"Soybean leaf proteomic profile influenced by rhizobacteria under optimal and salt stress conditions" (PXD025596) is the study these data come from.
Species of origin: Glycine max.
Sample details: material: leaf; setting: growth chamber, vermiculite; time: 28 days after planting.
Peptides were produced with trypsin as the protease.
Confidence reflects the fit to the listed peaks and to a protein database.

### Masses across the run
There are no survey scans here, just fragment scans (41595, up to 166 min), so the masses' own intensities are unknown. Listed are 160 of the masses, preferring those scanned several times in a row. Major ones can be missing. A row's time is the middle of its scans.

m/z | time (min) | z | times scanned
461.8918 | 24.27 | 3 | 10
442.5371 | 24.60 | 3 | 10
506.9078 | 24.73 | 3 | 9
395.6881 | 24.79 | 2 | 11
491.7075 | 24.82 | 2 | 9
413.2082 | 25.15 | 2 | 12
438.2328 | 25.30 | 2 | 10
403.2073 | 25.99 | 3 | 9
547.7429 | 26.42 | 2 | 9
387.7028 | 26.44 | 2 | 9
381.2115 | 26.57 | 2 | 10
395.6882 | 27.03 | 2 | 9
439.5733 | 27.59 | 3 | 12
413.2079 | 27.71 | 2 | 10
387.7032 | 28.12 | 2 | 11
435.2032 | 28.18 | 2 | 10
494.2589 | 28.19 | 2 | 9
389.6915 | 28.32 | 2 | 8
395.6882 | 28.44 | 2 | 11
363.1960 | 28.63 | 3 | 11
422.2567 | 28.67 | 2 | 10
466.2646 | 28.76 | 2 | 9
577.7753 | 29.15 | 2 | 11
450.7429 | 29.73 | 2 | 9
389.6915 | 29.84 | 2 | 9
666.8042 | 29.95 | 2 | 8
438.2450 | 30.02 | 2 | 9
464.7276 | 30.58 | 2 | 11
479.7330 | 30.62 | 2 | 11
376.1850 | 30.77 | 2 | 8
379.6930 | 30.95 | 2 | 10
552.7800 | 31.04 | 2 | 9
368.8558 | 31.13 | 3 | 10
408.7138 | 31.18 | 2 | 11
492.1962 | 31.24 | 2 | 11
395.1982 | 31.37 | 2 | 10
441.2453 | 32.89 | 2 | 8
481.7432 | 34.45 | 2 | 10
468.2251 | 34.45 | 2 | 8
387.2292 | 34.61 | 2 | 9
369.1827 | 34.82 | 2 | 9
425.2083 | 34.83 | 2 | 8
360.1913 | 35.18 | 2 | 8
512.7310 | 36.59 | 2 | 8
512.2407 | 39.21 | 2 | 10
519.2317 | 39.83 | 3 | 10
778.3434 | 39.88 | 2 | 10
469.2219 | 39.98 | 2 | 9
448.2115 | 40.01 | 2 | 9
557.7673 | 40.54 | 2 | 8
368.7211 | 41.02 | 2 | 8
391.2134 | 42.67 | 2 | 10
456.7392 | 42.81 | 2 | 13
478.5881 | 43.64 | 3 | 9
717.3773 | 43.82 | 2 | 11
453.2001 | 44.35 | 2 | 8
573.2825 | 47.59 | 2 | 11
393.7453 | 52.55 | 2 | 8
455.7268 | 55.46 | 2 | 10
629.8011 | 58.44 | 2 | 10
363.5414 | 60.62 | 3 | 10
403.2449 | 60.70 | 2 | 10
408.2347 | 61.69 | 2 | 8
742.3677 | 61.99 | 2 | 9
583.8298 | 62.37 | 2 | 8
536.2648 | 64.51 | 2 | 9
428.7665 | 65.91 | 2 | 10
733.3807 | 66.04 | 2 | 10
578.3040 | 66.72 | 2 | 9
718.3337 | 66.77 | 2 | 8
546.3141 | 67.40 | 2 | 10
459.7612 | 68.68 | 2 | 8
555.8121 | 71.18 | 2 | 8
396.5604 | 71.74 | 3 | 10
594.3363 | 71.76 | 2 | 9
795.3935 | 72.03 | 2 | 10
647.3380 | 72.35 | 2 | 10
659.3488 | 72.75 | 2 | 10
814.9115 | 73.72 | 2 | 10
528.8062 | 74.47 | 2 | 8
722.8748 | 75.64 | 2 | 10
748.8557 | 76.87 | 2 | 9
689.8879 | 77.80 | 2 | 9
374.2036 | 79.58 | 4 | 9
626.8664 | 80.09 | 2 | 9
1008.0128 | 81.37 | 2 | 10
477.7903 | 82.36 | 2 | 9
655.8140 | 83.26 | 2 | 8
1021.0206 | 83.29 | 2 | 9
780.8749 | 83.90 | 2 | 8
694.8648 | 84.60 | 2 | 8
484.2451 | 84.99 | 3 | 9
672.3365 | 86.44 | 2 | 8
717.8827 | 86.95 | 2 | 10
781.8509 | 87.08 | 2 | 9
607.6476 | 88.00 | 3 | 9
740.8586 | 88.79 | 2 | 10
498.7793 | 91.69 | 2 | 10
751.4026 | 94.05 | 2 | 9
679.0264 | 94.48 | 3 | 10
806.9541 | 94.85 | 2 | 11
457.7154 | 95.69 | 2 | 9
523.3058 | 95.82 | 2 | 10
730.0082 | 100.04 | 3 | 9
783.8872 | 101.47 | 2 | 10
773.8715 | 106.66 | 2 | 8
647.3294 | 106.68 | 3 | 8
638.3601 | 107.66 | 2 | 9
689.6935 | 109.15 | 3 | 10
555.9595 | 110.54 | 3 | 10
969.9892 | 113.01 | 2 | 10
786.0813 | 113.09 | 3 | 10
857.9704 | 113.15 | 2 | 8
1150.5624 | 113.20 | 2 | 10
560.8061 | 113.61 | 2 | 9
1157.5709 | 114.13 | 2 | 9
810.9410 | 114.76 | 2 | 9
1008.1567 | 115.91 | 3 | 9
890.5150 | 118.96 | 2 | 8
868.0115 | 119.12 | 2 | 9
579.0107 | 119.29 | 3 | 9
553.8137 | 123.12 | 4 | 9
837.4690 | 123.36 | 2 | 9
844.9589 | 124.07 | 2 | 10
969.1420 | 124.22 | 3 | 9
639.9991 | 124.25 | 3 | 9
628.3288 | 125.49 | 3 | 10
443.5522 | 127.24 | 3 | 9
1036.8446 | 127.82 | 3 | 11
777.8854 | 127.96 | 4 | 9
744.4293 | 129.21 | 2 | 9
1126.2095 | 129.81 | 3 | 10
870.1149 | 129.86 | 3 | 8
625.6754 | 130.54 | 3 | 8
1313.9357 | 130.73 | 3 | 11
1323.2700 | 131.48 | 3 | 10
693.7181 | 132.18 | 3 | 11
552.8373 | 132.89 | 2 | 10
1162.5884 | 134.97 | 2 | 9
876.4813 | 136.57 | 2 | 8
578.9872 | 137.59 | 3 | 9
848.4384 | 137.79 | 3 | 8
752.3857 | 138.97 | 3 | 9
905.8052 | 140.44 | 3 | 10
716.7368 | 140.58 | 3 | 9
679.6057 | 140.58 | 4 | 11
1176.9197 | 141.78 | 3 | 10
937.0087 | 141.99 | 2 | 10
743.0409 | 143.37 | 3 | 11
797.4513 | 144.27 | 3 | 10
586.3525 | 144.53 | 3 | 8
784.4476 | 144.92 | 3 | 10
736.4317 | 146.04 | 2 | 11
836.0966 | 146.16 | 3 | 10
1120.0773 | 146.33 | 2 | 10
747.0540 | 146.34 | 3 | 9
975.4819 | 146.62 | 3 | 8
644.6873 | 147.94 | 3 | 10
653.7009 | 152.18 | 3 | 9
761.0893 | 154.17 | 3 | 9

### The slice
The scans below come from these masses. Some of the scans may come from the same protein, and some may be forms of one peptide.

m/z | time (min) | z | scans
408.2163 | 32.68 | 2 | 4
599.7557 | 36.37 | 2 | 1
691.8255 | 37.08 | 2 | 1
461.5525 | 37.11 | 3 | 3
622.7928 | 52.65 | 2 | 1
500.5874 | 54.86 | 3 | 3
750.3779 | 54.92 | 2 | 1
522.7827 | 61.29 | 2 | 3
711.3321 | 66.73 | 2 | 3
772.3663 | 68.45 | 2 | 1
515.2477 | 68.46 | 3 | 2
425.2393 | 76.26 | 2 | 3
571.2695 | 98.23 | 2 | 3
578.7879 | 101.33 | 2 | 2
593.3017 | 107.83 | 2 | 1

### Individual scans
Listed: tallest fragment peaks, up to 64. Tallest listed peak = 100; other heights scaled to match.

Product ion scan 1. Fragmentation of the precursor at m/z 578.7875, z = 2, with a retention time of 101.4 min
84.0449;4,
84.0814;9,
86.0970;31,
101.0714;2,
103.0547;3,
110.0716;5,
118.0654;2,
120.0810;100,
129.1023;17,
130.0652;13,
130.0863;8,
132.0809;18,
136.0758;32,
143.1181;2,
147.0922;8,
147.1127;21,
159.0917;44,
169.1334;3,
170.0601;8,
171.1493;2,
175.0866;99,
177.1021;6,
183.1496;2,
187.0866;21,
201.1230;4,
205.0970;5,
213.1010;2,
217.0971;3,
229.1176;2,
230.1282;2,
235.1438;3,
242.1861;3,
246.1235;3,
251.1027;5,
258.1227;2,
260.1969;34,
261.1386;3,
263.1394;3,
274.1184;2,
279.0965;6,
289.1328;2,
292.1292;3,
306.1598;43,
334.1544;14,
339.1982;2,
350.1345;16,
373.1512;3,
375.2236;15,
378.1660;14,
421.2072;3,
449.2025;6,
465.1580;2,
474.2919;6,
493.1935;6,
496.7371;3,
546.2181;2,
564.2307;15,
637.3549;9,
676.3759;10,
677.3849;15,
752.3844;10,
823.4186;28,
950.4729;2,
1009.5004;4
Peptide call: FWADYVDIK
Reliability: 99%
Peak identities:
mz,ion
84.0814,immonium K-17
86.0970,immonium L/I
120.0810,immonium F
129.1023,y1-18
130.0863,y1-17
136.0758,immonium Y
147.1127,y1
159.0917,immonium W
201.1230,DI-28 internal
229.1176,DI internal
230.1282,WA-28 internal
235.1438,YV-28 internal
242.1861,y2-18
251.1027,DY-28 internal
258.1227,WA internal
260.1969,y2
263.1394,YV internal
279.0965,DY internal
306.1598,a2
334.1544,b2
350.1345,ADY internal
373.1512,WAD internal
375.2236,y3
378.1660,DYV internal
449.2025,ADYV internal
474.2919,y4
493.1935,DYVD internal
496.7371,y8-17^2
637.3549,y5
752.3844,y6
823.4186,y7
1009.5004,y8

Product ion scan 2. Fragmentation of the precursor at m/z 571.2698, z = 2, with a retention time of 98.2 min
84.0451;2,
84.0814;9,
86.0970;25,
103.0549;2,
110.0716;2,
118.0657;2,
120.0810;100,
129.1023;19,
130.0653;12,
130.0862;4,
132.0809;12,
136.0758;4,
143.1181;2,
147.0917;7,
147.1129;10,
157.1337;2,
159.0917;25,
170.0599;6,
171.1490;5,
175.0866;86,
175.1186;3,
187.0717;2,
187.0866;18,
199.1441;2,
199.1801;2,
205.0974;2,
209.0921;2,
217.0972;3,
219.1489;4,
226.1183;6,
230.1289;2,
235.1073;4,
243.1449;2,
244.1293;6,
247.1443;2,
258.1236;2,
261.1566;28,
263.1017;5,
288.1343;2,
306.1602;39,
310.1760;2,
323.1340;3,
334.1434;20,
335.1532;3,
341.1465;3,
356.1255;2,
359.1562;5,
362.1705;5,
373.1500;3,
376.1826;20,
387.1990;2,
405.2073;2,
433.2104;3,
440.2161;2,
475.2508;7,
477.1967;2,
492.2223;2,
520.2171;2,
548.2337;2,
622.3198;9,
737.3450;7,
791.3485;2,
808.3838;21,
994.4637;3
Peptide call: FWADFVDNK
Reliability: 99%
Peak identities:
mz,ion
84.0814,immonium K-17
120.0810,immonium F
129.1023,y1-18
130.0862,y1-17
147.1129,y1
159.0917,immonium W
187.0717,AD internal
219.1489,FV-28 internal
230.1289,WA-28 internal
235.1073,DF-28 internal
243.1449,y2-18
244.1293,y2-17
247.1443,FV internal
258.1236,WA internal
261.1566,y2
263.1017,DF internal
306.1602,a2
359.1562,y3-17
362.1705,DFV internal
373.1500,WAD internal
376.1826,y3
433.2104,ADFV internal
475.2508,y4
477.1967,DFVD internal
492.2223,a4
520.2171,b4
622.3198,y5
737.3450,y6
808.3838,y7
994.4637,y8

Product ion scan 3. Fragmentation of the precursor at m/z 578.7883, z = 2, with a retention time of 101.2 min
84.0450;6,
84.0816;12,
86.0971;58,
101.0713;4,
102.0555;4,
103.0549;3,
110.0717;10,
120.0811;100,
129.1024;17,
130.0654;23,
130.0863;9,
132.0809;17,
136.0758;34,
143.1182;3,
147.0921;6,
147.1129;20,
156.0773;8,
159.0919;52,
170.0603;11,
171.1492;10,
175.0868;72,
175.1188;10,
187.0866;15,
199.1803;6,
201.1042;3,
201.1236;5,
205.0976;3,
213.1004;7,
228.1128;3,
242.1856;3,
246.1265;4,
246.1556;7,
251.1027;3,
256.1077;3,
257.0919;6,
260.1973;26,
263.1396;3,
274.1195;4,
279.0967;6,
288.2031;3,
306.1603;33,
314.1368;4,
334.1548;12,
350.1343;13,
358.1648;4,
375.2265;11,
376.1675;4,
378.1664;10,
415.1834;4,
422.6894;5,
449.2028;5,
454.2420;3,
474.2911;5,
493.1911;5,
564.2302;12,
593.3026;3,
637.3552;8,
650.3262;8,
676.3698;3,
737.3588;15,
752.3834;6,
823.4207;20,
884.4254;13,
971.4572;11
Same precursor as scan 1 and at about the same time. Shared peaks include that scan's b2, y1, y2, y3, y4, y5, y6 and y7.
Peptide call: FWADYVDIK
Reliability: 99%
Peak identities:
mz,ion
84.0816,immonium K-17
86.0971,immonium L/I
120.0811,immonium F
129.1024,y1-18
130.0863,y1-17
136.0758,immonium Y
147.1129,y1
159.0919,immonium W
242.1856,y2-18
251.1027,DY-28 internal
260.1973,y2
263.1396,YV internal
279.0967,DY internal
306.1603,a2
334.1548,b2
350.1343,ADY internal
375.2265,y3
378.1664,DYV internal
449.2028,ADYV internal
474.2911,y4
493.1911,DYVD internal
637.3552,y5
752.3834,y6
823.4207,y7

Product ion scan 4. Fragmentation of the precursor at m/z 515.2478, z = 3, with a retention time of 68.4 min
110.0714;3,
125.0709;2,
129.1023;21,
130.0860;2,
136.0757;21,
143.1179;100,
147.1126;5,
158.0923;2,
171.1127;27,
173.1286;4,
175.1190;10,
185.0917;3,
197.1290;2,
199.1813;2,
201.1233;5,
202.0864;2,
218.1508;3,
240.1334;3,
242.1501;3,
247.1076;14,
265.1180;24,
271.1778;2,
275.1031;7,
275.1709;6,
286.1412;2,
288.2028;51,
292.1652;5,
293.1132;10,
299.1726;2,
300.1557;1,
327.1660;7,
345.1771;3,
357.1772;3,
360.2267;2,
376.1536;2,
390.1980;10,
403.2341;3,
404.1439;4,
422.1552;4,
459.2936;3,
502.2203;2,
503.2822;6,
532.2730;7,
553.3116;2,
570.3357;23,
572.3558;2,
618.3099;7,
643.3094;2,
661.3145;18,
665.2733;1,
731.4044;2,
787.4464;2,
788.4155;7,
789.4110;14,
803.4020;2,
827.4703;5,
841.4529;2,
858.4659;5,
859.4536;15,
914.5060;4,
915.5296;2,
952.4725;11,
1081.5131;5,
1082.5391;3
Peptide call: GIEYEYKEEDLR
Reliability: 99%
Peak identities:
mz,ion
136.0757,immonium Y
143.1179,a2
158.0923,y1-17
171.1127,b2
175.1190,y1
265.1180,EY-28 internal
271.1778,y2-17
275.1031,EY-18 internal
288.2028,y2
292.1652,YK internal
293.1132,EY internal
300.1557,b3
403.2341,y3
404.1439,EYE-18 internal
422.1552,EYE internal
532.2730,y4
643.3094,y5-18
661.3145,y5
789.4110,y6
952.4725,y7
1081.5131,y8

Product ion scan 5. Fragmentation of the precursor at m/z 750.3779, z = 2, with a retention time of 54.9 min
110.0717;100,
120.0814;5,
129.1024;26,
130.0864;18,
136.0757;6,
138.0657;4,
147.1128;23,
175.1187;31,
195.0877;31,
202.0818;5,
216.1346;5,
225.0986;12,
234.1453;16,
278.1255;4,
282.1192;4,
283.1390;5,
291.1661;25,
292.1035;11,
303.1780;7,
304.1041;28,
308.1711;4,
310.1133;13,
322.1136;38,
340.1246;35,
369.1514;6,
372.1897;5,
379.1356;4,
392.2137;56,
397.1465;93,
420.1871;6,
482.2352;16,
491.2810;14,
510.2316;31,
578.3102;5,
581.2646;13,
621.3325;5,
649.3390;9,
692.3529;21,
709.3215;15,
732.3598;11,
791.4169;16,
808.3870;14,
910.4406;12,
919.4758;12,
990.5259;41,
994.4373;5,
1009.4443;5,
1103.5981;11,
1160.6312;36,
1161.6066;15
Peptide call: DSHGIAQVNSVTGSK
Reliability: 99%
Peak identities:
mz,ion
110.0717,immonium H
129.1024,y1-18
130.0864,y1-17
147.1128,y1
195.0877,HG internal
202.0818,NS internal
216.1346,y2-18
225.0986,SH internal
234.1453,y2
282.1192,SHG internal
291.1661,y3
308.1711,HGI internal
322.1136,b3-18
340.1246,b3
369.1514,a4
379.1356,b4-18
392.2137,y4
397.1465,b4
482.2352,a5
491.2810,y5
510.2316,b5
578.3102,y6
581.2646,b6
649.3390,y13^2
692.3529,y7
709.3215,b7
791.4169,y8
808.3870,b8
919.4758,y9
990.5259,y10
1103.5981,y11
1160.6312,y12

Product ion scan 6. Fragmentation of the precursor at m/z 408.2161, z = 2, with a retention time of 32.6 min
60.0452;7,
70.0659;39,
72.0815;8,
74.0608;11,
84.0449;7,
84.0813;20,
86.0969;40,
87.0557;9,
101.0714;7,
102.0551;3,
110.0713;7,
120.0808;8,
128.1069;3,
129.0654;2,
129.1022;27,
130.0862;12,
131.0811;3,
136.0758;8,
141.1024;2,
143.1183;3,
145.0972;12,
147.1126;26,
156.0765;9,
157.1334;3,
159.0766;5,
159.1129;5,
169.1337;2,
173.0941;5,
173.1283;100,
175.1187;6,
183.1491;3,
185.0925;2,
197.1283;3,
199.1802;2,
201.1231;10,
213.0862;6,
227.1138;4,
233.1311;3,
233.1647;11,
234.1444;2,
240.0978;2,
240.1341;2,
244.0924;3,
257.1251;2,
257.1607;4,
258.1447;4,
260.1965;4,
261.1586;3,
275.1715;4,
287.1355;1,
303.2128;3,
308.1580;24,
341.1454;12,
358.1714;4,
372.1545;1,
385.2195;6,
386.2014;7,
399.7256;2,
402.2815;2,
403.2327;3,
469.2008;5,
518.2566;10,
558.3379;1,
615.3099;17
Peptide call: SLPDQQK
Reliability: 90%
Peak identities:
mz,ion
60.0452,a1
70.0659,immonium P
84.0449,immonium Q-17
84.0813,immonium K-17
86.0969,immonium L/I
101.0714,immonium Q
129.1022,y1-18
130.0862,y1-17
147.1126,y1
173.1283,a2
185.0925,PD-28 internal
201.1231,b2
213.0862,PD internal
244.0924,DQ internal
257.1251,QQ internal
257.1607,y2-18
258.1447,y2-17
275.1715,y2
308.1580,y5^2
341.1454,PDQ internal
385.2195,y3-18
386.2014,y3-17
403.2327,y3
469.2008,PDQQ internal
518.2566,y4
615.3099,y5

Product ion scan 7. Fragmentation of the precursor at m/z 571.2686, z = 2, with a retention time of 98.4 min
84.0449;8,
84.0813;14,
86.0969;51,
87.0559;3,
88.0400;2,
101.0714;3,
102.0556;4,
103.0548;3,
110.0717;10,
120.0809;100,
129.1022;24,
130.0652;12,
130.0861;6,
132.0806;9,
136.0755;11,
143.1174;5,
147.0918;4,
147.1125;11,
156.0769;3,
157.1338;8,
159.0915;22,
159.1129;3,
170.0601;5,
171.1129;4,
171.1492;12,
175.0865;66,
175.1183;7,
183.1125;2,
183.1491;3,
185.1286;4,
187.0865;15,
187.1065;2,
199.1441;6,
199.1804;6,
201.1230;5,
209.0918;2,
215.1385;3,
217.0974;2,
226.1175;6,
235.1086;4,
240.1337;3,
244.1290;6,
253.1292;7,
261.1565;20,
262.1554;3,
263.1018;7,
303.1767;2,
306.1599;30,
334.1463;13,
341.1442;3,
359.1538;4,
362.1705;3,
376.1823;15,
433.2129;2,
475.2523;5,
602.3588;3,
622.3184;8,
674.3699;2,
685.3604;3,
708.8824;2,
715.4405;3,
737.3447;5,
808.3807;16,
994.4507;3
The same precursor as scan 2 and at about the same time. Shared peaks include that scan's y1, y2, y3, y4, y5, y6 and y7.
Peptide call: FWADFVDNK
Reliability: 99%
Peak identities:
mz,ion
84.0813,immonium K-17
87.0559,immonium N
88.0400,immonium D
120.0809,immonium F
129.1022,y1-18
130.0861,y1-17
147.1125,y1
159.0915,immonium W
244.1290,y2-17
261.1565,y2
306.1599,a2
359.1538,y3-17
362.1705,DFV internal
376.1823,y3
475.2523,y4
622.3184,y5
737.3447,y6
808.3807,y7

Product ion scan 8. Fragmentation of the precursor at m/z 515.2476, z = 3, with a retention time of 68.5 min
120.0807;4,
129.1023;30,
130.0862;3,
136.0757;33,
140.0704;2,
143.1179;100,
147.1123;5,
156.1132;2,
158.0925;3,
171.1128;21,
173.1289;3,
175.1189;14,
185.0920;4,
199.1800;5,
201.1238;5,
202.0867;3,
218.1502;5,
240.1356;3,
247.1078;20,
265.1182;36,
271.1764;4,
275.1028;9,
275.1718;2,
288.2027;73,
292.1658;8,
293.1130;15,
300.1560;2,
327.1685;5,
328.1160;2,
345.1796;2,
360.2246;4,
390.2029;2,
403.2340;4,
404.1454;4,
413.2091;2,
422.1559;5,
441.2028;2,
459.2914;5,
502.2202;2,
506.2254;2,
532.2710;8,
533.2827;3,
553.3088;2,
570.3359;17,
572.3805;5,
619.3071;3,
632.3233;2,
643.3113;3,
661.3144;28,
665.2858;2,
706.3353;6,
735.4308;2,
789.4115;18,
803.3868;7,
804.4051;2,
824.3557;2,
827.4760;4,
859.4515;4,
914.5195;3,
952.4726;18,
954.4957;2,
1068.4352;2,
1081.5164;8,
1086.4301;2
Same precursor as scan 4 and at about the same time. Recurring here: that scan's y1, y2, y3, y4, y5, y6, y7 and y8.
Peptide call: GIEYEYKEEDLR
Reliability: 99%
Peak identities:
mz,ion
136.0757,immonium Y
143.1179,a2
158.0925,y1-17
171.1128,b2
175.1189,y1
265.1182,EY-28 internal
271.1764,y2-17
275.1028,EY-18 internal
288.2027,y2
292.1658,YK internal
293.1130,EY internal
300.1560,b3
403.2340,y3
404.1454,EYE-18 internal
422.1559,EYE internal
532.2710,y4
661.3144,y5
789.4115,y6
952.4726,y7
1081.5164,y8

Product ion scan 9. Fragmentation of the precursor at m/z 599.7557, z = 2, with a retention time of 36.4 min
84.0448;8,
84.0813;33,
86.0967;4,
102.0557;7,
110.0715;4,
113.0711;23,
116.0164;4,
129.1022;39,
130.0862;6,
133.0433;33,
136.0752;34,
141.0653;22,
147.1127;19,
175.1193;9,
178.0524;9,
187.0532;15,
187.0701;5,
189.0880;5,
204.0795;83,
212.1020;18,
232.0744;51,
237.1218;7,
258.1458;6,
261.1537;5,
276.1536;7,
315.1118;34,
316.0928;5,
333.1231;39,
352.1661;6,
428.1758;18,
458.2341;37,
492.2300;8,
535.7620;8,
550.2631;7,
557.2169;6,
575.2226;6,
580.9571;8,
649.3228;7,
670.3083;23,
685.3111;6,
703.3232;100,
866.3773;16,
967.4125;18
Peptide call: C[Carbamidomethyl]ATYPNSEEK
Reliability: 99%
Peak identities:
mz,ion
84.0448,immonium E-18
84.0813,immonium K-17
102.0557,immonium E
129.1022,y1-18
130.0862,y1-17
133.0433,a1
136.0752,immonium Y
147.1127,y1
204.0795,a2
212.1020,PN internal
232.0744,b2
258.1458,y2-18
276.1536,y2
315.1118,b3-18
333.1231,b3
352.1661,y6^2
428.1758,PNSE internal
492.2300,y4
557.2169,PNSEE internal
575.2226,b5-18
685.3111,y6-18
703.3232,y6
866.3773,y7

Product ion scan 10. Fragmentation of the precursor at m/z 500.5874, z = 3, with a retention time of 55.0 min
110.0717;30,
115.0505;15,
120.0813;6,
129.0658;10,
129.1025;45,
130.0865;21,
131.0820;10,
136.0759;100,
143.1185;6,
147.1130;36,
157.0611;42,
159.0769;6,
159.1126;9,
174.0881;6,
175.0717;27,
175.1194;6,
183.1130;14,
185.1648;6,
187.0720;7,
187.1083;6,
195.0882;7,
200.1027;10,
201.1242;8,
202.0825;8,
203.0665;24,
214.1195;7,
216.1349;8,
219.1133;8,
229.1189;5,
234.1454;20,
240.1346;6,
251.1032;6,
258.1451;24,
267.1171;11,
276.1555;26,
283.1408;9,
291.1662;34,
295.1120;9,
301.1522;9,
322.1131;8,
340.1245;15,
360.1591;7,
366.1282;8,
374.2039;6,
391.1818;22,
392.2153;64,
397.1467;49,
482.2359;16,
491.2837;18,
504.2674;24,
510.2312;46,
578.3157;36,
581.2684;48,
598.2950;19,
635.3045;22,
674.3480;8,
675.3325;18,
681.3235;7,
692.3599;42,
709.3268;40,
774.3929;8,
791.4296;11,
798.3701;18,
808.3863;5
Same neutral mass as scan 5, at another charge and at about the same time. The peaks in common include scan 5's y1, y2, y3, y4, y5, y6, y7 and y8.
Peptide call: DSHGIAQVNSVTGSK
Reliability: 99%
Peak identities:
mz,ion
110.0717,immonium H
129.1025,y1-18
130.0865,y1-17
131.0820,TG-28 internal
147.1130,y1
159.0769,TG internal
159.1126,SV-28 internal
174.0881,NS-28 internal
175.0717,a2
183.1130,VT-18 internal
187.1083,SV internal
195.0882,HG internal
200.1027,AQ internal
201.1242,VT internal
202.0825,NS internal
203.0665,b2
214.1195,VN internal
216.1349,y2-18
234.1454,y2
240.1346,VTG-18 internal
258.1451,VTG internal
283.1408,VNS-18 internal
291.1662,y3
301.1522,VNS internal
322.1131,b3-18
340.1245,b3
374.2039,y4-18
392.2153,y4
397.1467,b4
482.2359,a5
491.2837,y5
510.2312,b5
578.3157,y6
581.2684,b6
674.3480,y7-18
675.3325,y7-17
692.3599,y7
709.3268,b7
774.3929,y8-17
791.4296,y8
Probable co-eluting peptide: SDYMIDEK/2 at m/z 500.72, with y2 276.1555, b3 366.1282, y3 391.1818, y4 504.2674, y5 635.3045, y6 798.3701

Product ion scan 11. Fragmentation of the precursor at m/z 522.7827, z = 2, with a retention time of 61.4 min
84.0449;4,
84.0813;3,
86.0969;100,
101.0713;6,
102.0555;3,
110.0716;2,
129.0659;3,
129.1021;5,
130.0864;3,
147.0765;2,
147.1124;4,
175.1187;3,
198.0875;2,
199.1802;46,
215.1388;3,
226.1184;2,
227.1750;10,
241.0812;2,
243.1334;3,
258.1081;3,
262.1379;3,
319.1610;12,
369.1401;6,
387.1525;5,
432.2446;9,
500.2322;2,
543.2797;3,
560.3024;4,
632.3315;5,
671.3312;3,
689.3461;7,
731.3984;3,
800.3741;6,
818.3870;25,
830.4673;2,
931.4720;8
Peptide call: LLEEQLGDK
Reliability: 99%
Peak identities:
mz,ion
84.0449,immonium E-18
84.0813,immonium K-17
86.0969,immonium L/I
101.0713,immonium Q
102.0555,immonium E
129.1021,y1-18
130.0864,y1-17
147.1124,y1
199.1802,a2
215.1388,LE-28 internal
227.1750,b2
243.1334,LE internal
258.1081,EQ internal
262.1379,y2
319.1610,y3
369.1401,EEQ-18 internal
387.1525,EEQ internal
432.2446,y4
500.2322,LEEQ internal
543.2797,y5-17
560.3024,y5
671.3312,y6-18
689.3461,y6
800.3741,y7-18
818.3870,y7
931.4720,y8

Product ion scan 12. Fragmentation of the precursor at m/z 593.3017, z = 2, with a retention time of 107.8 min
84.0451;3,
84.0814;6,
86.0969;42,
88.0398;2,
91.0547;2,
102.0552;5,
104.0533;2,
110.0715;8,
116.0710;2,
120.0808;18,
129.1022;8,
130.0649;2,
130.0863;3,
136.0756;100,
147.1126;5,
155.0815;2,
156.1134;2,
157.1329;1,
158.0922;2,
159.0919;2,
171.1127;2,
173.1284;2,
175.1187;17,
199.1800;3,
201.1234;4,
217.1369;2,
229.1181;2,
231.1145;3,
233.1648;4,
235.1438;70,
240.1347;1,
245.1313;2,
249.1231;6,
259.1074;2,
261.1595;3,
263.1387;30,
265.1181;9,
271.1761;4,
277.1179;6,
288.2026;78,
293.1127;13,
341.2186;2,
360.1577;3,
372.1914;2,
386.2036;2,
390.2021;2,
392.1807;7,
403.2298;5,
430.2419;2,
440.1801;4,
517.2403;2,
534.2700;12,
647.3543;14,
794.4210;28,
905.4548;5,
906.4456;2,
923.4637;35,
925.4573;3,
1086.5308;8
Peptide call: VYEFIMDLR
Reliability: 50%
Alternatives: VYEFIMDIR - 50%
The sequence fits with Ile and with Leu.
Peak identities, taking the likeliest candidate:
mz,ion
84.0451,immonium E-18
86.0969,immonium L/I
88.0398,immonium D
102.0552,immonium E
104.0533,immonium M
120.0808,immonium F
136.0756,immonium Y
158.0922,y1-17
175.1187,y1
201.1234,DL-28 internal
229.1181,DL internal
233.1648,FI-28 internal
235.1438,a2
245.1313,b2-18
249.1231,EF-28 internal
259.1074,EF-18 internal
261.1595,FI internal
263.1387,b2
265.1181,YE-28 internal
271.1761,y2-17
277.1179,EF internal
288.2026,y2
293.1127,YE internal
360.1577,IMD internal
372.1914,EFI-18 internal
386.2036,y3-17
390.2021,EFI internal
392.1807,b3
403.2298,y3
440.1801,YEF internal
517.2403,y4-17
534.2700,y4
647.3543,y5
794.4210,y6
905.4548,y7-18
906.4456,y7-17
923.4637,y7
1086.5308,y8

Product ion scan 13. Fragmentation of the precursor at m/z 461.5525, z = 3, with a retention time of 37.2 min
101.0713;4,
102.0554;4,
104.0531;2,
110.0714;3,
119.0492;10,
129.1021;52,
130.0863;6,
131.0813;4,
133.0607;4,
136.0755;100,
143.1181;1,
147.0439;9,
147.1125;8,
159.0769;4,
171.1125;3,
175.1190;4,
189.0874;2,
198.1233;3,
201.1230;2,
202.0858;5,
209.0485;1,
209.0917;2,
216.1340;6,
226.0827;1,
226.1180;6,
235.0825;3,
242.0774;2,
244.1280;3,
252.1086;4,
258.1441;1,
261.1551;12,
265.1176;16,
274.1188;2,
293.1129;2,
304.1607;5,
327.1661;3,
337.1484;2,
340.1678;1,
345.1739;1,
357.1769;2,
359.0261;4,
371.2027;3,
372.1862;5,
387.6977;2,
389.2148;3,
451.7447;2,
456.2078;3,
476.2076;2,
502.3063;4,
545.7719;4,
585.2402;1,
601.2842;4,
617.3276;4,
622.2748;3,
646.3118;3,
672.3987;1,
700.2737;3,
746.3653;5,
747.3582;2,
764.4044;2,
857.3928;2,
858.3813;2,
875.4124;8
Peptide call: YESKEEDLQNK
Reliability: 99%
Peak identities:
mz,ion
101.0713,immonium Q
102.0554,immonium E
129.1021,y1-18
130.0863,y1-17
131.0813,y2^2
136.0755,immonium Y
147.1125,y1
198.1233,SK-18 internal
216.1340,SK internal
244.1280,y2-17
258.1441,KE internal
261.1551,y2
265.1176,a2
293.1129,b2
327.1661,ESK-18 internal
345.1739,ESK internal
357.1769,DLQ internal
371.2027,y3-18
372.1862,y3-17
389.2148,y3
545.7719,y9^2
601.2842,y10-18^2
617.3276,y5
746.3653,y6
857.3928,y7-18
858.3813,y7-17
875.4124,y7

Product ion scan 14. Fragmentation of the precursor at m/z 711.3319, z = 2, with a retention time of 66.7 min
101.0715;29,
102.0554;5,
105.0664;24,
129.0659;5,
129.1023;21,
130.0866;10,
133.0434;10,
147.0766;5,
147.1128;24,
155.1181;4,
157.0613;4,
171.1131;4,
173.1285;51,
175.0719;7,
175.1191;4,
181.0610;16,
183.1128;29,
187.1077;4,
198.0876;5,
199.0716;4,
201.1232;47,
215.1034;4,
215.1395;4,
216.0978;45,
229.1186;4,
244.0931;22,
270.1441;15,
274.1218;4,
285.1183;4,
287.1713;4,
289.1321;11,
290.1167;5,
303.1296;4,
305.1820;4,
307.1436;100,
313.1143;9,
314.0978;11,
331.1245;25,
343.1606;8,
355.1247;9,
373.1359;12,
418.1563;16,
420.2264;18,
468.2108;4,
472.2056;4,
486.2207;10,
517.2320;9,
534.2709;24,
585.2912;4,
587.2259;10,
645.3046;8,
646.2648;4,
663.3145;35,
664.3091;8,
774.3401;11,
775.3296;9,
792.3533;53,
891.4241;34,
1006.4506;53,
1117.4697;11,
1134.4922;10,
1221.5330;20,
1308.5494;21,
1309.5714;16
Peptide call: ISSQDVEENIC[Carbamidomethyl]K
Reliability: 99%
Peak identities:
mz,ion
101.0715,immonium Q
102.0554,immonium E
129.1023,y1-18
130.0866,y1-17
133.0434,immonium C(cam)
147.0766,SS-28 internal
147.1128,y1
157.0613,SS-18 internal
173.1285,a2
175.0719,SS internal
183.1128,b2-18
187.1077,DV-28 internal
198.0876,SQ-18 internal
201.1232,b2
215.1034,DV internal
216.0978,SQ internal
229.1186,VE internal
244.0931,QD internal
270.1441,b3-18
274.1218,IC[Carbamidomethyl] internal
285.1183,SSQ-18 internal
289.1321,y2-18
290.1167,y2-17
303.1296,SSQ internal
307.1436,y2
313.1143,SQD-18 internal
331.1245,SQD internal
343.1606,QDV internal
355.1247,EEN-18 internal
373.1359,EEN internal
418.1563,SSQD internal
420.2264,y3
472.2056,QDVE internal
486.2207,EENI internal
534.2709,y4
645.3046,y5-18
663.3145,y5
774.3401,y6-18
775.3296,y6-17
792.3533,y6
891.4241,y7
1006.4506,y8
1117.4697,y9-17
1221.5330,y10

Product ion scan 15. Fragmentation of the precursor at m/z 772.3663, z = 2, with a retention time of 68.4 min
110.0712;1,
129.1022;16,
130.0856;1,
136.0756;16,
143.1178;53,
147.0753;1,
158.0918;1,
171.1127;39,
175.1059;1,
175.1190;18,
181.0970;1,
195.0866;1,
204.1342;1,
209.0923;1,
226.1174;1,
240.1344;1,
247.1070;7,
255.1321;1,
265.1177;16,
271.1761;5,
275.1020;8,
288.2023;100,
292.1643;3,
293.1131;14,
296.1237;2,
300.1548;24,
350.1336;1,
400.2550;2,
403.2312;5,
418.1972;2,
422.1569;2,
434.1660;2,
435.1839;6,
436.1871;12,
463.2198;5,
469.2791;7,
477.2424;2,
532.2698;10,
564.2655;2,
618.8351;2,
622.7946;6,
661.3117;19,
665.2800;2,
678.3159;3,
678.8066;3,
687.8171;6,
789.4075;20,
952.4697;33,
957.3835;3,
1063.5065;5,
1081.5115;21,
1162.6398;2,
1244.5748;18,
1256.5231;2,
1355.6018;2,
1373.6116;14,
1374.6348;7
The same neutral mass as scan 8, in a different charge state and at about the same time. Shared peaks include scan 8's y1, y2, y3, y4, y5, y6, y7 and y8.
Peptide call: GIEYEYKEEDLR
Reliability: 99%
Peak identities:
mz,ion
136.0756,immonium Y
143.1178,a2
158.0918,y1-17
171.1127,b2
175.1190,y1
265.1177,EY-28 internal
271.1761,y2-17
275.1020,EY-18 internal
288.2023,y2
292.1643,YK internal
293.1131,EY internal
300.1548,b3
403.2312,y3
422.1569,EYE internal
463.2198,b4
532.2698,y4
622.7946,y9^2
661.3117,y5
678.3159,y10-18^2
678.8066,y10-17^2
789.4075,y6
952.4697,y7
1063.5065,y8-18
1081.5115,y8
1244.5748,y9
1256.5231,b10
1355.6018,y10-18
1373.6116,y10

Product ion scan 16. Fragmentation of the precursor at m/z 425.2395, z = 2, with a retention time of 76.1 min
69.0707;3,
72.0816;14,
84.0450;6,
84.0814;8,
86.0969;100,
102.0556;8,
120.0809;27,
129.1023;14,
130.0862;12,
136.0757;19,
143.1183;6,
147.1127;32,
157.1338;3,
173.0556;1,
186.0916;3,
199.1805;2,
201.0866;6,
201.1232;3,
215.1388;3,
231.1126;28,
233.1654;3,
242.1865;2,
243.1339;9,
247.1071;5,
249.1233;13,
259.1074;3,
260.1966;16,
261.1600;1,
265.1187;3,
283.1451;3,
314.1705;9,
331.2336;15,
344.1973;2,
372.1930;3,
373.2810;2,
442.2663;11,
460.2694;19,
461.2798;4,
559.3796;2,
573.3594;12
Peptide call: EFIEALK
Reliability: 98%
Peak identities:
mz,ion
84.0450,immonium E-18
84.0814,immonium K-17
86.0969,immonium L/I
102.0556,a1
120.0809,immonium F
129.1023,y1-18
130.0862,y1-17
147.1127,y1
201.0866,EA internal
215.1388,IE-28 internal
233.1654,FI-28 internal
242.1865,y2-18
243.1339,IE internal
249.1233,a2
259.1074,b2-18
260.1966,y2
261.1600,FI internal
314.1705,IEA internal
331.2336,y3
372.1930,b3-18
442.2663,y4-18
573.3594,y5

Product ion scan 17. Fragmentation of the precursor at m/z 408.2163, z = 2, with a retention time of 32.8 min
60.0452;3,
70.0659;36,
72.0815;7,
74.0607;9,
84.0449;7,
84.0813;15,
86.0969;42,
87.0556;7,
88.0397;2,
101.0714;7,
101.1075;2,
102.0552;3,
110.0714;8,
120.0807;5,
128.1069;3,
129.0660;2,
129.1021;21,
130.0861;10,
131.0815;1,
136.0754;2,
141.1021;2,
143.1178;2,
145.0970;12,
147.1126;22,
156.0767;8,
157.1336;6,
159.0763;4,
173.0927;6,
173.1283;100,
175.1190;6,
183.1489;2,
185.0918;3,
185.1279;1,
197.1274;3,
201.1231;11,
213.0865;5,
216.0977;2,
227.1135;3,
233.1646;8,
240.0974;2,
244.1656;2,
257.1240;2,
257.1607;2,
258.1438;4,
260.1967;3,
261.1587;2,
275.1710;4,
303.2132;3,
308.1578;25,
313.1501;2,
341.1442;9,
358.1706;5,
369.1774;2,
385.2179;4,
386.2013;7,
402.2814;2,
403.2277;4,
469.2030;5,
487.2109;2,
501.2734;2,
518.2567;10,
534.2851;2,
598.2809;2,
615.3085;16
The same precursor as scan 6 and at about the same time. Shared peaks include scan 6's b2, y1, y2, y3, y4, y5 and y5^2.
Peptide call: SLPDQQK
Reliability: 90%
Peak identities:
mz,ion
60.0452,a1
70.0659,immonium P
84.0449,immonium Q-17
84.0813,immonium K-17
86.0969,immonium L/I
88.0397,immonium D
101.0714,immonium Q
101.1075,immonium K
129.1021,y1-18
130.0861,y1-17
147.1126,y1
173.1283,a2
185.0918,PD-28 internal
201.1231,b2
213.0865,PD internal
257.1240,QQ internal
257.1607,y2-18
258.1438,y2-17
275.1710,y2
308.1578,y5^2
341.1442,PDQ internal
385.2179,y3-18
386.2013,y3-17
403.2277,y3
469.2030,PDQQ internal
518.2567,y4
598.2809,y5-17
615.3085,y5

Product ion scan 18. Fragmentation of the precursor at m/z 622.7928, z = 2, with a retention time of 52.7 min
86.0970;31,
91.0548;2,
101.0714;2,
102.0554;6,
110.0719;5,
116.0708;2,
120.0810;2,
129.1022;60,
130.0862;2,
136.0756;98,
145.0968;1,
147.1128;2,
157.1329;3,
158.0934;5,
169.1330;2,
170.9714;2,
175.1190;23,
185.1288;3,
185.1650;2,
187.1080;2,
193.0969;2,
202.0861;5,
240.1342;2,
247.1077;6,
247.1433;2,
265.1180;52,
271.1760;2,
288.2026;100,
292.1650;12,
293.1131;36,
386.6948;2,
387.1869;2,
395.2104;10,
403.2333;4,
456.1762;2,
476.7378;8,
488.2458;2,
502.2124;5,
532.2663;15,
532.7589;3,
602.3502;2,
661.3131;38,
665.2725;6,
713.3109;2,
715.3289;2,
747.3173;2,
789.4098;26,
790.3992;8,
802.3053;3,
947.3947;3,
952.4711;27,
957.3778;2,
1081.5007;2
Relative to scan 15, the neutral mass is about 299.15 Da lighter. Shared peaks include scan 15's y1, y2, y3, y4, y5, y6, y7 and y8. Shifted by that mass: that scan's b10 to 957.3778 (b7 here).
Peptide call: YEYKEEDLR
Reliability: 99%
Peak identities:
mz,ion
86.0970,immonium L/I
102.0554,immonium E
136.0756,immonium Y
158.0934,y1-17
175.1190,y1
265.1180,a2
271.1760,y2-17
288.2026,y2
292.1650,YK internal
293.1131,b2
386.6948,y6-17^2
387.1869,KEE internal
395.2104,y6^2
403.2333,y3
456.1762,b3
476.7378,y7^2
502.2124,KEED internal
532.2663,y4
661.3131,y5
713.3109,b5
789.4098,y6
952.4711,y7
957.3778,b7
1081.5007,y8

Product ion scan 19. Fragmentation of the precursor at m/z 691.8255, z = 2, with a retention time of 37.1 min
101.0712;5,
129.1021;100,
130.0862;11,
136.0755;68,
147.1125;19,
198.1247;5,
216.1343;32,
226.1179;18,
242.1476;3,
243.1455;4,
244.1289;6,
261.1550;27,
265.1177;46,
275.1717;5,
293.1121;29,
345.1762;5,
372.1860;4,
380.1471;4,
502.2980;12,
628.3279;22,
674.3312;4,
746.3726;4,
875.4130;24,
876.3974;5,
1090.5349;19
The same neutral mass as scan 13, at another charge and at about the same time. The peaks in common include that scan's b2, y1, y2, y6 and y7.
Peptide call: YESKEEDLQNK
Reliability: 99%
Peak identities:
mz,ion
101.0712,immonium Q
129.1021,y1-18
130.0862,y1-17
136.0755,immonium Y
147.1125,y1
198.1247,SK-18 internal
216.1343,SK internal
242.1476,LQ internal
243.1455,y2-18
244.1289,y2-17
261.1550,y2
265.1177,a2
293.1121,b2
345.1762,ESK internal
372.1860,y3-17
380.1471,b3
502.2980,y4
746.3726,y6
875.4130,y7
1090.5349,y9

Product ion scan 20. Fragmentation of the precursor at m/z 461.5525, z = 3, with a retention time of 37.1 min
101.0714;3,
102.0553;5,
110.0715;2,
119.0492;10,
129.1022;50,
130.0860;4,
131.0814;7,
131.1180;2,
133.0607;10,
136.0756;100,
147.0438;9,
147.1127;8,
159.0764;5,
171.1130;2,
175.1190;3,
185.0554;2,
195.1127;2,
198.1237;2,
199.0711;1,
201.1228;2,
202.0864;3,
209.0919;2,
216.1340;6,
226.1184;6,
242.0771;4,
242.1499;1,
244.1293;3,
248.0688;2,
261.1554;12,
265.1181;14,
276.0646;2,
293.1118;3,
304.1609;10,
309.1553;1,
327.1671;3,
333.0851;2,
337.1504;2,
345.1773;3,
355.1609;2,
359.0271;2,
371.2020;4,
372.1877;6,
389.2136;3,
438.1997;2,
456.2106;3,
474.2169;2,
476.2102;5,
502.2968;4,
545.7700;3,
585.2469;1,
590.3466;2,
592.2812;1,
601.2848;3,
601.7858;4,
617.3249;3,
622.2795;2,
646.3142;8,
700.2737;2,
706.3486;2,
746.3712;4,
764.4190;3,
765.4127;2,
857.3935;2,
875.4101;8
Same precursor as scan 13 and at about the same time. Shared peaks include scan 13's y1, y2, y2^2, y3, y5, y6, y7 and y9^2.
Peptide call: YESKEEDLQNK
Reliability: 99%
Peak identities:
mz,ion
101.0714,immonium Q
102.0553,immonium E
129.1022,y1-18
130.0860,y1-17
131.0814,y2^2
136.0756,immonium Y
147.1127,y1
195.1127,y3^2
198.1237,SK-18 internal
216.1340,SK internal
242.1499,LQ internal
244.1293,y2-17
261.1554,y2
265.1181,a2
293.1118,b2
327.1671,ESK-18 internal
345.1773,ESK internal
371.2020,y3-18
372.1877,y3-17
389.2136,y3
474.2169,ESKE internal
502.2968,y4
545.7700,y9^2
601.2848,y10-18^2
601.7858,y10-17^2
617.3249,y5
746.3712,y6
857.3935,y7-18
875.4101,y7

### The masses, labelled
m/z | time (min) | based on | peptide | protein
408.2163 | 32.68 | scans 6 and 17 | SLPDQQK | GSTa
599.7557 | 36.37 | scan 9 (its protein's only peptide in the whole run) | C[Carbamidomethyl]ATYPNSEEK | Leucine-rich repeat-containing N-terminal plant-type domain-containing protein (I1ND63) (rests on one peptide)
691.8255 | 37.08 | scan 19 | YESKEEDLQNK | a variant or close relative of GSTa
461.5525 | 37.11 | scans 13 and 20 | YESKEEDLQNK | a variant or close relative of GSTa
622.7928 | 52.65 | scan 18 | YEYKEEDLR | GSTa
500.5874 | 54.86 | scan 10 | DSHGIAQVNSVTGSK | RPS13
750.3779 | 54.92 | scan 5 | DSHGIAQVNSVTGSK | RPS13
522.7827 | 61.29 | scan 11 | LLEEQLGDK | GSTa
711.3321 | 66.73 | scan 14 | ISSQDVEENIC[Carbamidomethyl]K | RPS13
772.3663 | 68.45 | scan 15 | GIEYEYKEEDLR | a variant or close relative of GSTa
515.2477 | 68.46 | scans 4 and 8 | GIEYEYKEEDLR | a variant or close relative of GSTa
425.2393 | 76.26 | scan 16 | EFIEALK | GSTa
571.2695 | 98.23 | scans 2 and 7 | FWADFVDNK | a variant or close relative of GSTa
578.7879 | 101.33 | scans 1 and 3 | FWADYVDIK | a variant or close relative of GSTa
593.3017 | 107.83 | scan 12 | VYEFIMDLR (I or L uncertain) | GSTa

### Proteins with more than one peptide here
- Scans 1, 2, 3, 4, 6, 7, 8, 11, 12, 13, 15, 16, 17, 18, 19 and 20: 9 peptides of Glutathione S-transferase (GSTa, I1MJ34) or of its close relatives.
- Scans 5, 10 and 14: 2 peptides of Small ribosomal subunit protein uS15 (RPS13, P62302). These scans cover residues 28-39 and 56-70 of its 151 residues.